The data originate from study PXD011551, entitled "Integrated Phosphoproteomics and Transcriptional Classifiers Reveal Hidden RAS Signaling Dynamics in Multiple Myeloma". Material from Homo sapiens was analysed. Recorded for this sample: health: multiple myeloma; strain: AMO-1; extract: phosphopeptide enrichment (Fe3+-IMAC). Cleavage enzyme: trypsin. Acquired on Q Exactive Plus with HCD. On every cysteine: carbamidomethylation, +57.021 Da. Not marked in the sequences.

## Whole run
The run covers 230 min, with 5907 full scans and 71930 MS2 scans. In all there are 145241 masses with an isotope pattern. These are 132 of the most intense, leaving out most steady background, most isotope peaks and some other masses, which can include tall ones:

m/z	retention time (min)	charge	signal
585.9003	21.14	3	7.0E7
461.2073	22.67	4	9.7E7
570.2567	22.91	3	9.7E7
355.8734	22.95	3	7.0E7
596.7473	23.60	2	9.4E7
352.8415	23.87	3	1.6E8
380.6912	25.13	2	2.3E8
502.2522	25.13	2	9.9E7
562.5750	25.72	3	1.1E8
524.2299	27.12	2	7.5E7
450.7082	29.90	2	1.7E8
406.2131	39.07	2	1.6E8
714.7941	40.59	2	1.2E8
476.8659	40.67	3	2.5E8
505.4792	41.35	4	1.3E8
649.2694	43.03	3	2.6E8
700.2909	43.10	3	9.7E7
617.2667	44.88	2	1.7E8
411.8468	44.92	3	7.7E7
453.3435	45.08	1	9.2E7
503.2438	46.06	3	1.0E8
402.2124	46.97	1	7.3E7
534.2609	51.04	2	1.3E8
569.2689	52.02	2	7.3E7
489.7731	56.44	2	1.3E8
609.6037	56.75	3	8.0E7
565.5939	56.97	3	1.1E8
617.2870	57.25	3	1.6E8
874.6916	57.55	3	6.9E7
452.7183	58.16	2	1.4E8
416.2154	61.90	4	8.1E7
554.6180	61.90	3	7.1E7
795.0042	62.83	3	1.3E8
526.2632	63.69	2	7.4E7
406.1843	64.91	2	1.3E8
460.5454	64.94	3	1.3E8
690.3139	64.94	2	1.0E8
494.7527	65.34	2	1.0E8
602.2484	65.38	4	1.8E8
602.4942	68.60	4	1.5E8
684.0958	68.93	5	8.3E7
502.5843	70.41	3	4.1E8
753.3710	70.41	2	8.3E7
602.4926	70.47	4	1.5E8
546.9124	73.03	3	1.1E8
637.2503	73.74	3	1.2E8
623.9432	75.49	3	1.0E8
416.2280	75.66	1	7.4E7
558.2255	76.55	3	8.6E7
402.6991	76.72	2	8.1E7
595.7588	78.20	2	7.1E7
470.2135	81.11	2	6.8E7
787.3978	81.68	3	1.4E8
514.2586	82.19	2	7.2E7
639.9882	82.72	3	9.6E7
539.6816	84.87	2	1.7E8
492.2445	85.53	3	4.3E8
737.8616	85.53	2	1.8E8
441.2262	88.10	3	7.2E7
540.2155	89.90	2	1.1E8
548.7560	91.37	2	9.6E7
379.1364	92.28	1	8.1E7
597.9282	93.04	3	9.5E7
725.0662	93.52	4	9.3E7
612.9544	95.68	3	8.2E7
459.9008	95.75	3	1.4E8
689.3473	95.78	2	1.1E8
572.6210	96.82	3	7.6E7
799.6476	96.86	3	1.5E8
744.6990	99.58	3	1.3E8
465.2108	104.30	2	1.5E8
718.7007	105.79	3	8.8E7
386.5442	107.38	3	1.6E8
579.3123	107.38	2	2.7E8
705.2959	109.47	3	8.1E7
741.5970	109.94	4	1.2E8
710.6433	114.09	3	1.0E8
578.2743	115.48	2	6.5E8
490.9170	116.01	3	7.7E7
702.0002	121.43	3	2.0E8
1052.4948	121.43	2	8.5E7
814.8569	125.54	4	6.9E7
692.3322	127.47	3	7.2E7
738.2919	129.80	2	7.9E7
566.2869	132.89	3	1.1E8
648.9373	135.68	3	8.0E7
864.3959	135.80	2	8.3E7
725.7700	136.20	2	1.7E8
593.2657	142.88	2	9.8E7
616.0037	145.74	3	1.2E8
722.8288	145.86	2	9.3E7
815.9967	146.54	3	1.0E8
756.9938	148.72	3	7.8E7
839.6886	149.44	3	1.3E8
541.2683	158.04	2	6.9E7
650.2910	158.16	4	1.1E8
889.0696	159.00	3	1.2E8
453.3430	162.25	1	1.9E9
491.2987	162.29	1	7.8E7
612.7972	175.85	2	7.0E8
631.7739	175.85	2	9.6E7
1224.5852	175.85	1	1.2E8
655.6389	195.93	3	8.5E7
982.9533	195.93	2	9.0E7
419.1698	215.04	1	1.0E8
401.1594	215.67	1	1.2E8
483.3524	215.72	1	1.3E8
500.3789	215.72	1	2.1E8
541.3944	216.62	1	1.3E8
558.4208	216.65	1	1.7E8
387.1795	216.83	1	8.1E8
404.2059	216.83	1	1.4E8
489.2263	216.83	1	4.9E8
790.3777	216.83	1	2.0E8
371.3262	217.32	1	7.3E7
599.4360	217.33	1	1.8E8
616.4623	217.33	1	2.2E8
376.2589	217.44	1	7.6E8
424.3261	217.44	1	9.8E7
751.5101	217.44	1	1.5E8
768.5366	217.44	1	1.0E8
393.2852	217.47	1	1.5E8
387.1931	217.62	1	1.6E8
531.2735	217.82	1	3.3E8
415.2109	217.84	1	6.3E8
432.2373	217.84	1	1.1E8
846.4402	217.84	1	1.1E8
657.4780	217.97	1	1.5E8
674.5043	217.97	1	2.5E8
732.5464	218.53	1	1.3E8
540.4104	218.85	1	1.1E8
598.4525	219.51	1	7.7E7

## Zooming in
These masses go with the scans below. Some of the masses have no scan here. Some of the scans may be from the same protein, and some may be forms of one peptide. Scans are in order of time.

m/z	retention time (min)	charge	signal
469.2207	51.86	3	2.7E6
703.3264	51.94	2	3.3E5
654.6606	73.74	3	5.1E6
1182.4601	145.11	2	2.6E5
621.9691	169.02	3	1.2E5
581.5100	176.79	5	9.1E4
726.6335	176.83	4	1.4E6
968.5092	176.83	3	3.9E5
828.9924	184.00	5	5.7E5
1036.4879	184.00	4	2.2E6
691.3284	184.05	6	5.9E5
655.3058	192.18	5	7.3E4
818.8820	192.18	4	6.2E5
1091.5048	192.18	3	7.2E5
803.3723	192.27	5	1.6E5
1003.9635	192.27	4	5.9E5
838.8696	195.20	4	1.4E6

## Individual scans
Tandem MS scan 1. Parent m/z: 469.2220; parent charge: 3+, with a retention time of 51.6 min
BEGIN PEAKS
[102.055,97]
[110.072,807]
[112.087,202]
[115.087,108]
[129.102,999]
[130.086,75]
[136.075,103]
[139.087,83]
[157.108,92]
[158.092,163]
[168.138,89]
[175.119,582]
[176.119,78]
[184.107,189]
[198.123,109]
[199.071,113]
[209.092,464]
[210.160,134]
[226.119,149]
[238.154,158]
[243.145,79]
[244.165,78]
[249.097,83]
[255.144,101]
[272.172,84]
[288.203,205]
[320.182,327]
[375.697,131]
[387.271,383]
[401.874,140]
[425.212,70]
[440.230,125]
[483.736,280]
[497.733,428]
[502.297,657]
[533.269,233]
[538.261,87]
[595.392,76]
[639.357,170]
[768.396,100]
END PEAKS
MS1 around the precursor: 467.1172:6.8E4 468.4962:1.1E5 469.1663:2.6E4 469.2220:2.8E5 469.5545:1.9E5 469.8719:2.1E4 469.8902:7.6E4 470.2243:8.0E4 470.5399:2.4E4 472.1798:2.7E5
Peptide: NKVS[+79.9663]EEHDVLR
Estimated confidence: 99%
Peak labels: Imm-E at 102.055, Imm-H at 110.072, Imm-R-17 at 112.087, y1-18 at 157.108, y1-17 at 158.092, y1 at 175.119, b2-17 at 226.119, b2 at 243.145, y2 at 288.203, y5^2 at 320.182, y6-18^2 at 375.697, y3 at 387.271, y8-98^2 at 483.736, y4 at 502.297, y9-98^2 at 533.269, y5 at 639.357, y6 at 768.396

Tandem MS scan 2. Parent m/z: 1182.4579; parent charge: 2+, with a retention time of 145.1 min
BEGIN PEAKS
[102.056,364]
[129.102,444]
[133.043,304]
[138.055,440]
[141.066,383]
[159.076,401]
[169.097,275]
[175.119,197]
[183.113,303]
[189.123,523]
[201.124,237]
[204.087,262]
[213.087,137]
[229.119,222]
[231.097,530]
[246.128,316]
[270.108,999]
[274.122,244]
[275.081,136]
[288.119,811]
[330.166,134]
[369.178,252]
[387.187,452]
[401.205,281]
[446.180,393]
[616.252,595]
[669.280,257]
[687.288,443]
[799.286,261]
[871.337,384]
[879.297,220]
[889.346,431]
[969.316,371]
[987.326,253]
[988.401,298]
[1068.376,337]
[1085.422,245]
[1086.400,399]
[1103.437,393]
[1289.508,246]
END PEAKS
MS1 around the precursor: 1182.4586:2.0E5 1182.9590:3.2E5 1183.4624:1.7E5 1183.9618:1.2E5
Peptide: ECRTS[+79.9663]ASDVDADNNCLGTEVA
Estimated confidence: 55%
Alternatives: ECRT[+79.9663]SASDVDADNNCLGTEVA, probability 30%
Same sequence; the site is what is uncertain.
Peak labels (best match): a1 at 102.056, Imm-C(cam) at 133.043, int AS-18 at 141.066, int AS at 159.076, y2 at 189.123, int EV-28 at 201.124, int TE-18 at 213.087, int EV at 229.119, int TE at 231.097, int CL-28 at 246.128, int GTE-18 at 270.108, int CL at 274.122, int NC at 275.081, int GTE at 288.119, int TEV at 330.166, int GTEV at 387.187, y4-18 at 401.205, b3 at 446.180, b5-98 at 616.252, b6-98 at 687.288, b14-18^2 at 799.286, b15-18^2 at 879.297, b8-98 at 889.346, b8-18 at 969.316, b8 at 987.326, b9-98 at 988.401, b9-18 at 1068.376, b9 at 1086.400, b10-98 at 1103.437, b12-98 at 1289.508

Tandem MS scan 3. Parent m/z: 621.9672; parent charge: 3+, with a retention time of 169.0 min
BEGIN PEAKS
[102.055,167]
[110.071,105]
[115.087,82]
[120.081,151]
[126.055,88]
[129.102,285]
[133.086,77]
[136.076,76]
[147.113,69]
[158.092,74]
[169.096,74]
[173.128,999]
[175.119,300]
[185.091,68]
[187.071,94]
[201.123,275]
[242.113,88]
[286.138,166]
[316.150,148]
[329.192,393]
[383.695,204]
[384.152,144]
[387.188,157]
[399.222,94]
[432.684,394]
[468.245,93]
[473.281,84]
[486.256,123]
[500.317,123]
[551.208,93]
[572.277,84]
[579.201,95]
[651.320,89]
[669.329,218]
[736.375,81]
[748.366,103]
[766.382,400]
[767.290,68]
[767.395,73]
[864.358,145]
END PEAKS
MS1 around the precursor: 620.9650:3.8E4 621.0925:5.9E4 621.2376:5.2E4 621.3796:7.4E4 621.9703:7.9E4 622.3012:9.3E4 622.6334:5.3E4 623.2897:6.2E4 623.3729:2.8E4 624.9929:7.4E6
Peptide: SIDAVIATASAPPSSS[+79.9663]PGR
Estimated confidence: 70%
Alternatives: SIDAVIATASAPPS[+79.9663]SSPGR, probability 15%; SIDAVIATASAPPSS[+79.9663]SPGR, probability 15%
Same sequence; the site is what is uncertain.
Peak labels (best match): y1-17 at 158.092, int AP at 169.096, a2 at 173.128, y1 at 175.119, int PS at 185.091, int DA at 187.071, b2 at 201.123, int DAV at 286.138, b3 at 316.150, y3 at 329.192, y8-98^2 at 383.695, b4 at 387.188, int IDAV at 399.222, y8^2 at 432.684, b5-18 at 468.245, b5 at 486.256, y6-98 at 572.277, y7-98 at 669.329, y8-98 at 766.382, y8 at 864.358

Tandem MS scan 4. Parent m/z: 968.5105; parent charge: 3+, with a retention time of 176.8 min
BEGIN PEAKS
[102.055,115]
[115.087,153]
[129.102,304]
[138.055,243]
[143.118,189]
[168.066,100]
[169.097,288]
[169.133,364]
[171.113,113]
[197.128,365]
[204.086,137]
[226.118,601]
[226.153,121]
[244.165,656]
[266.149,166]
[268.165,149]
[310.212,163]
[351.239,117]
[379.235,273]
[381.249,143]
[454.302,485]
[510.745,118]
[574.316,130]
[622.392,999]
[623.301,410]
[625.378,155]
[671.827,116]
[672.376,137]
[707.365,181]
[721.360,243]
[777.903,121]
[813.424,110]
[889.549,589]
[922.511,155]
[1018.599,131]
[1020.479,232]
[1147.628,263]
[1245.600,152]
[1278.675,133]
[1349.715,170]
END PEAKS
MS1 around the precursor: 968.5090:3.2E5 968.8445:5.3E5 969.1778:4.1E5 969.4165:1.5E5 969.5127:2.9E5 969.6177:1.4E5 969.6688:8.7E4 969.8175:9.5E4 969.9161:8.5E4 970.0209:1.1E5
Peptide: AVTKRS[+79.9663]PEAPQPVIAMEEPAVPAPLPK
Estimated confidence: 85%
Alternatives: AVT[+79.9663]KRSPEAPQPVIAMEEPAVPAPLPK, probability 10%
Same sequence; the site is what is uncertain.
Peak labels (best match): Imm-E at 102.055, y1-18 at 129.102, a2 at 143.118, int AP at 169.097, int PV-28 at 169.133, b2 at 171.113, int PV at 197.128, int PQ at 226.118, y2-18 at 226.153, y2 at 244.165, int PAP at 266.149, int PAV at 268.165, int PVI at 310.212, int PAPL at 379.235, int PVIA at 381.249, y4 at 454.302, b9^2 at 510.745, y11^2 at 574.316, y6 at 622.392, b11^2 at 623.301, b6-98 at 625.378, b12^2 at 671.827, b13-98^2 at 672.376, b13^2 at 721.360, b14^2 at 777.903, b15^2 at 813.424, y9 at 889.549, b9-98 at 922.511, y10 at 1018.599, b9 at 1020.479, y11 at 1147.628, b11 at 1245.600, y12 at 1278.675, y13 at 1349.715

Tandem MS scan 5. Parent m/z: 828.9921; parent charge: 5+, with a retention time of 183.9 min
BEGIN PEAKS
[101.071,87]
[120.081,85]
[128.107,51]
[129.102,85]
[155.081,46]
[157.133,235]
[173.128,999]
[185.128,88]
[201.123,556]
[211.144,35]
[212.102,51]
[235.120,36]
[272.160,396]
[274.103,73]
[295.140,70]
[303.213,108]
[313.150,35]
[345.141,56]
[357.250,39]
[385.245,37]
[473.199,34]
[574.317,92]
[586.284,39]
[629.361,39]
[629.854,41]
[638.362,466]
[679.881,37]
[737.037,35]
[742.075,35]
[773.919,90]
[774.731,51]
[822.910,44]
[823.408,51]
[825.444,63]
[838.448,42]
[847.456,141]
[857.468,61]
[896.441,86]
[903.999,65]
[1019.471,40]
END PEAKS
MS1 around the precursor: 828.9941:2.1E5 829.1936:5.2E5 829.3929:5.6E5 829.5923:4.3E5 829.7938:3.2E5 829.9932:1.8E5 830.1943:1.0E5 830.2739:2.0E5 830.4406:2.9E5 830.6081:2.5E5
Peptide: TVAISDAAQLPHDYCTT[+79.9663]PGGTLFSTT[+79.9663]PGGTRIIYDRK
Estimated confidence: 30%
Alternatives: TVAIS[+79.9663]DAAQLPHDYCTTPGGTLFSTT[+79.9663]PGGTRIIYDRK, probability 20%; TVAISDAAQLPHDY[+79.9663]CTTPGGTLFSTT[+79.9663]PGGTRIIYDRK, probability 10%; TVAISDAAQLPHDYCT[+79.9663]TPGGTLFSTT[+79.9663]PGGTRIIYDRK, probability 10%
Same sequence; the site is what is uncertain.
Peak labels (best match): Imm-Q at 101.071, Imm-F at 120.081, y1-18 at 129.102, int PG at 155.081, int AI-28 at 157.133, a2 at 173.128, int AI at 185.128, b2 at 201.123, int LP at 211.144, int PGG at 212.102, int PH at 235.120, b3 at 272.160, int SDA at 274.103, y2 at 303.213, int PGGT at 313.150, int SDAA at 345.141, a4 at 357.250, b4 at 385.245, y11-18^2 at 629.361, y11-17^2 at 629.854, y11^2 at 638.362, y12-98^2 at 679.881, y14-98^2 at 773.919, y14^2 at 822.910, y14^2+i at 823.408, y15-98^2 at 847.456, y15^2 at 896.441, y16-98^2 at 903.999, b20-98^2 at 1019.471

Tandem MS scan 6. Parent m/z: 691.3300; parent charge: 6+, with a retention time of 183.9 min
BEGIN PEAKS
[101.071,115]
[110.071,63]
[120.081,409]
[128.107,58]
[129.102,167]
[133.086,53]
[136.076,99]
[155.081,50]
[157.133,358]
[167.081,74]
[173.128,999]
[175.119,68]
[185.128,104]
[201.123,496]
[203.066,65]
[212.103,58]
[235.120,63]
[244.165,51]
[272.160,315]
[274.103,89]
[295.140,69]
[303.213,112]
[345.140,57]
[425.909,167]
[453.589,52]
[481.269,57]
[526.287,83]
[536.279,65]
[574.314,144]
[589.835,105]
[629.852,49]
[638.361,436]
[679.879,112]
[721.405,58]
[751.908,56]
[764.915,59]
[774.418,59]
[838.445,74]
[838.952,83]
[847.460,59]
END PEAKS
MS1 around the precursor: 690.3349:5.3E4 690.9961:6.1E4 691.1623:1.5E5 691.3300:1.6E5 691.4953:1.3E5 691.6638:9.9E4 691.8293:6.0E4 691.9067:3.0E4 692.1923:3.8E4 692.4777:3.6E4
Peptide: TVAISDAAQLPHDYCTT[+79.9663]PGGTLFSTT[+79.9663]PGGTRIIYDRK picked at isotope +2
Estimated confidence: 20%
Alternatives: TVAIS[+79.9663]DAAQLPHDYCTTPGGTLFSTT[+79.9663]PGGTRIIYDRK picked at isotope +2, probability 15%; TVAISDAAQLPHDYCT[+79.9663]TPGGTLFSTT[+79.9663]PGGTRIIYDRK picked at isotope +2, probability 5%
Same sequence; the site is what is uncertain.
Peak labels (best match): Imm-Q at 101.071, Imm-H at 110.071, Imm-F at 120.081, y1-18 at 129.102, Imm-Y at 136.076, int PG at 155.081, int AI-28 at 157.133, a2 at 173.128, int AI at 185.128, b2 at 201.123, int SD at 203.066, int PGG at 212.103, int PH at 235.120, a3 at 244.165, b3 at 272.160, int SDA at 274.103, y2 at 303.213, int SDAA at 345.140, y11^3 at 425.909, y10^2 at 589.835, y11-17^2 at 629.852, y11^2 at 638.361, y12-98^2 at 679.879, y15-98^2 at 847.460

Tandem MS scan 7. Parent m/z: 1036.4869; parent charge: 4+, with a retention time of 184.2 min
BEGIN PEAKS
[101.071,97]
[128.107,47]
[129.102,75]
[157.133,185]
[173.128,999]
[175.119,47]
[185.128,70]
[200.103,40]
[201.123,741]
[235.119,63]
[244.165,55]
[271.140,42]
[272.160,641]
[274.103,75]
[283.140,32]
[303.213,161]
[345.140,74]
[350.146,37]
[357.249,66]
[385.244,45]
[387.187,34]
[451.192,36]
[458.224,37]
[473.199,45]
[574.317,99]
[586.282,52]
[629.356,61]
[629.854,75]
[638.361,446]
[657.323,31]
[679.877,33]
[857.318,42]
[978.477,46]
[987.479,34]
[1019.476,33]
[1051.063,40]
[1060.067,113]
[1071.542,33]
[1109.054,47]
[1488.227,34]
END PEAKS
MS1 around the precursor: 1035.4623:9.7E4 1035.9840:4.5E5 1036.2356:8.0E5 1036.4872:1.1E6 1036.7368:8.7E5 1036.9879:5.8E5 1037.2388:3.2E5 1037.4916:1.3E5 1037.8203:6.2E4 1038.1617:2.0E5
Peptide: TVAISDAAQLPHDYCTT[+79.9663]PGGTLFSTT[+79.9663]PGGTRIIYDRK picked at isotope +2
Estimated confidence: 25%
Alternatives: TVAIS[+79.9663]DAAQLPHDYCTTPGGTLFSTT[+79.9663]PGGTRIIYDRK picked at isotope +2, probability 15%; TVAISDAAQLPHDY[+79.9663]CTTPGGTLFSTT[+79.9663]PGGTRIIYDRK picked at isotope +2, probability 5%
Same sequence; the site is what is uncertain.
Peak labels (best match): Imm-Q at 101.071, y1-18 at 129.102, int AI-28 at 157.133, a2 at 173.128, int AI at 185.128, int AQ at 200.103, b2 at 201.123, int PH at 235.119, a3 at 244.165, int AAQ at 271.140, b3 at 272.160, int SDA at 274.103, y2 at 303.213, int SDAA at 345.140, int PHD at 350.146, a4 at 357.249, b4 at 385.244, int AISD at 387.187, y11-18^2 at 629.356, y11-18^2+i at 629.854, y11^2 at 638.361, y12-98^2 at 679.877, b20-98^2 at 1019.476, y20-98^2 at 1060.067, y20^2 at 1109.054

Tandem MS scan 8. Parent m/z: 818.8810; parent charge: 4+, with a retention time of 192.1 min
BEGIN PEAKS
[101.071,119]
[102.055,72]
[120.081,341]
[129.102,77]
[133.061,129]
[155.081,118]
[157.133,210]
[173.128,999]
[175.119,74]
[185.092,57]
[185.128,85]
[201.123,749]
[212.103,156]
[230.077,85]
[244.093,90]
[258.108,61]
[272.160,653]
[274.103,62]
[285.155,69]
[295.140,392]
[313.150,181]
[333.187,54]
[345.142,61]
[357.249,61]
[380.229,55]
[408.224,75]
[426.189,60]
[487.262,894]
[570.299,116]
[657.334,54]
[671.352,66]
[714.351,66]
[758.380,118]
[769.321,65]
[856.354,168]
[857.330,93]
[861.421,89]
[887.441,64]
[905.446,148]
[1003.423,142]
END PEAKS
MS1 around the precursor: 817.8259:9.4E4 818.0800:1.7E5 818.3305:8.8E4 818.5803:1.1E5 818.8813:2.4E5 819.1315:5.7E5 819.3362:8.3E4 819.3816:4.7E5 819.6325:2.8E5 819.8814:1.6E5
Peptide: TVAISDAAQLPHDYCTTPGGTLFSTT[+79.9663]PGGTR
Estimated confidence: 85%
Peak labels: Imm-Q at 101.071, Imm-F at 120.081, int PG at 155.081, int AI-28 at 157.133, a2 at 173.128, y1 at 175.119, int AI at 185.128, b2 at 201.123, int PGG at 212.103, int DAA at 258.108, b3 at 272.160, int SDA at 274.103, int TPGG at 313.150, y3 at 333.187, int SDAA at 345.142, y5 at 487.262, y6-98 at 570.299, y7-98 at 671.352, y8-98 at 758.380, y7 at 769.321, y8 at 856.354, y9-98 at 905.446, y9 at 1003.423

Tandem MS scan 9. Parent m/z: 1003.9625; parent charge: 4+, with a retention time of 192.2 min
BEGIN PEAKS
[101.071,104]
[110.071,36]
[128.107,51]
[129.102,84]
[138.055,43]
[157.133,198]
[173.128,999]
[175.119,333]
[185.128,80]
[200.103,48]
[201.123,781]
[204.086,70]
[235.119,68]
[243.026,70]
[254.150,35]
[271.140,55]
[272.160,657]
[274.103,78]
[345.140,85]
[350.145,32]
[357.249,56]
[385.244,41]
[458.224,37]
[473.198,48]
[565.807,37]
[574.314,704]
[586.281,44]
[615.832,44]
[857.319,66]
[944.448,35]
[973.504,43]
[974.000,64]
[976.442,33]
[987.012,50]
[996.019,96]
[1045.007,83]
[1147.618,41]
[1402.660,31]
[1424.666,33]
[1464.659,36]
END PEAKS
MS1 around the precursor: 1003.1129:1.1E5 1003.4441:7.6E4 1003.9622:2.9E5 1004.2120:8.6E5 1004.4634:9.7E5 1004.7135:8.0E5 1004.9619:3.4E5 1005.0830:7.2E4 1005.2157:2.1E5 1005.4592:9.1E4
Peptide: TVAISDAAQLPHDYCTT[+79.9663]PGGTLFSTT[+79.9663]PGGTRIIYDR
Estimated confidence: 25%
Alternatives: TVAIS[+79.9663]DAAQLPHDYCTTPGGTLFSTT[+79.9663]PGGTRIIYDR, probability 20%; TVAISDAAQLPHDYCT[+79.9663]TPGGTLFSTT[+79.9663]PGGTRIIYDR, probability 5%
Same sequence; the site is what is uncertain.
Peak labels (best match): Imm-Q at 101.071, Imm-H at 110.071, int AI-28 at 157.133, a2 at 173.128, y1 at 175.119, int AI at 185.128, int AQ at 200.103, b2 at 201.123, int PH at 235.119, b3-18 at 254.150, int AAQ at 271.140, b3 at 272.160, int SDA at 274.103, int SDAA at 345.140, int PHD at 350.145, a4 at 357.249, b4 at 385.244, y10^2 at 574.314, y11-98^2 at 615.832, y19-98^2 at 996.019, y19^2 at 1045.007, y10 at 1147.618

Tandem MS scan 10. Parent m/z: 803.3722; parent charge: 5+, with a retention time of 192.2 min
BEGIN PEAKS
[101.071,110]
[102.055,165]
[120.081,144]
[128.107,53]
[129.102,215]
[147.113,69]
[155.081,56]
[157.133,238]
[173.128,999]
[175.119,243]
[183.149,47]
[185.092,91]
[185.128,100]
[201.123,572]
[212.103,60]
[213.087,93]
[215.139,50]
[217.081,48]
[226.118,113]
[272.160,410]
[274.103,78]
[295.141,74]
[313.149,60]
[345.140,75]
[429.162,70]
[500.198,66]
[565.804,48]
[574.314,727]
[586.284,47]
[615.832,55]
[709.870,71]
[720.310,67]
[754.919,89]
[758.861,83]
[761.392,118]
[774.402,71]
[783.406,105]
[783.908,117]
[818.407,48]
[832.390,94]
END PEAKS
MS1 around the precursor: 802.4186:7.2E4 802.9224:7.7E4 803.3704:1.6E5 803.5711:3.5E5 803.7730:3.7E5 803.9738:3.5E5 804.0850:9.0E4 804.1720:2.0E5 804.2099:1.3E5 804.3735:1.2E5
Peptide: TVAISDAAQLPHDYCTT[+79.9663]PGGTLFSTT[+79.9663]PGGTRIIYDR
Estimated confidence: 20%
Alternatives: TVAIS[+79.9663]DAAQLPHDYCTTPGGTLFSTT[+79.9663]PGGTRIIYDR, probability 20%; TVAISDAAQLPHDYCT[+79.9663]TPGGTLFSTT[+79.9663]PGGTRIIYDR, probability 5%
Same sequence; the site is what is uncertain.
Peak labels (best match): Imm-Q at 101.071, Imm-F at 120.081, int PG at 155.081, int AI-28 at 157.133, a2 at 173.128, y1 at 175.119, int AI at 185.128, b2 at 201.123, int PGG at 212.103, int TL at 215.139, b3 at 272.160, int SDA at 274.103, int PGGT at 313.149, int SDAA at 345.140, y10-17^2 at 565.804, y10^2 at 574.314, y11-98^2 at 615.832, y13-98^2 at 709.870, y13^2 at 758.861, y14-98^2 at 783.406, y14-98^2+i at 783.908, y14^2 at 832.390

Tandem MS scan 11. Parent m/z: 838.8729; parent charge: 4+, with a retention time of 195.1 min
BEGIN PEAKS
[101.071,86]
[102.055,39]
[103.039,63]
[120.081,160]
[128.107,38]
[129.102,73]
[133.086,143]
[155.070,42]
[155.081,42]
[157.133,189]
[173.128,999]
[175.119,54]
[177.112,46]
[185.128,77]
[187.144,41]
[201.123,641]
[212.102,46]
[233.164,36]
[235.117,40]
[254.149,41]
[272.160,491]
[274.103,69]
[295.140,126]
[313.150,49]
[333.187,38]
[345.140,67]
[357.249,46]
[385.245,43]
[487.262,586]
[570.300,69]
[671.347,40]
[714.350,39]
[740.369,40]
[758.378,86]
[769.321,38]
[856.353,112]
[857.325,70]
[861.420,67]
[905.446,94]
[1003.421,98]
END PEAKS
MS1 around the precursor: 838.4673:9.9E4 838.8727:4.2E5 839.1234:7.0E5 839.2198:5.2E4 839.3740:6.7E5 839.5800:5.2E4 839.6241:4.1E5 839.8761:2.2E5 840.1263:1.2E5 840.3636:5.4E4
Peptide: TVAISDAAQLPHDYCTT[+79.9663]PGGTLFSTT[+79.9663]PGGTR
Estimated confidence: 45%
Alternatives: TVAIS[+79.9663]DAAQLPHDYCTTPGGTLFSTT[+79.9663]PGGTR, probability 15%; TVAISDAAQLPHDYCT[+79.9663]TPGGTLFSTT[+79.9663]PGGTR, probability 15%; TVAISDAAQLPHDYCTTPGGT[+79.9663]LFSTT[+79.9663]PGGTR, probability 5%
Same sequence; the site is what is uncertain.
Peak labels (best match): Imm-Q at 101.071, Imm-F at 120.081, int PG at 155.081, int AI-28 at 157.133, a2 at 173.128, y1 at 175.119, int AI at 185.128, b2 at 201.123, int PGG at 212.102, int PH at 235.117, b3-18 at 254.149, b3 at 272.160, int SDA at 274.103, int PGGT at 313.150, y3 at 333.187, int SDAA at 345.140, a4 at 357.249, b4 at 385.245, y5 at 487.262, y6-98 at 570.300, y7-98 at 671.347, y8-98 at 758.378, y7 at 769.321, y8 at 856.353, y9-98 at 905.446, y9 at 1003.421

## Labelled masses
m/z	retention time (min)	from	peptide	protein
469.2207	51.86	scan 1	NKVS[+79.9663]EEHDVLR	HCLS1
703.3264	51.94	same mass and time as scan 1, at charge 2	NKVS[+79.9663]EEHDVLR	HCLS1
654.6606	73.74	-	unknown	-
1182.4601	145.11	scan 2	ECRTS[+79.9663]ASDVDADNNCLGTEVA (site uncertain)	SEMA4A
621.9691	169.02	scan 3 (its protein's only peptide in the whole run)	SIDAVIATASAPPSSS[+79.9663]PGR (site uncertain)	ASH1L (rests on one peptide)
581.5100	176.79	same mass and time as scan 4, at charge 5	AVTKRS[+79.9663]PEAPQPVIAMEEPAVPAPLPK (site uncertain)	HCLS1
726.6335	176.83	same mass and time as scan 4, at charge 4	AVTKRS[+79.9663]PEAPQPVIAMEEPAVPAPLPK (site uncertain)	HCLS1
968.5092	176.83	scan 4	AVTKRS[+79.9663]PEAPQPVIAMEEPAVPAPLPK (site uncertain)	HCLS1
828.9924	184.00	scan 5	TVAISDAAQLPHDYCTT[+79.9663]PGGTLFSTT[+79.9663]PGGTRIIYDRK (only a guess)	EIF4EBP2, if the peptide is right
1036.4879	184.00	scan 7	TVAISDAAQLPHDYCTT[+79.9663]PGGTLFSTT[+79.9663]PGGTRIIYDRK picked at isotope +2 (only a guess)	EIF4EBP2, if the peptide is right
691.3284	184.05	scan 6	TVAISDAAQLPHDYCTT[+79.9663]PGGTLFSTT[+79.9663]PGGTRIIYDRK picked at isotope +2 (only a guess)	EIF4EBP2, if the peptide is right
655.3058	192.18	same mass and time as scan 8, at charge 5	TVAISDAAQLPHDYCTTPGGTLFSTT[+79.9663]PGGTR	EIF4EBP2
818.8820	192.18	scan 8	TVAISDAAQLPHDYCTTPGGTLFSTT[+79.9663]PGGTR	EIF4EBP2
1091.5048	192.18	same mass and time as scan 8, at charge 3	TVAISDAAQLPHDYCTTPGGTLFSTT[+79.9663]PGGTR	EIF4EBP2
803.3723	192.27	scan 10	TVAISDAAQLPHDYCTT[+79.9663]PGGTLFSTT[+79.9663]PGGTRIIYDR (only a guess)	EIF4EBP2, if the peptide is right
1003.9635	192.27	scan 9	TVAISDAAQLPHDYCTT[+79.9663]PGGTLFSTT[+79.9663]PGGTRIIYDR (only a guess)	EIF4EBP2, if the peptide is right
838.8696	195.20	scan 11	TVAISDAAQLPHDYCTT[+79.9663]PGGTLFSTT[+79.9663]PGGTR (only a guess)	EIF4EBP2, if the peptide is right

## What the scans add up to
- Scans 1 and 4: 2 peptides of Hematopoietic lineage cell-specific protein (HCLS1, P14317). These scans cover residues 59-69 and 270-296 of its 486 residues.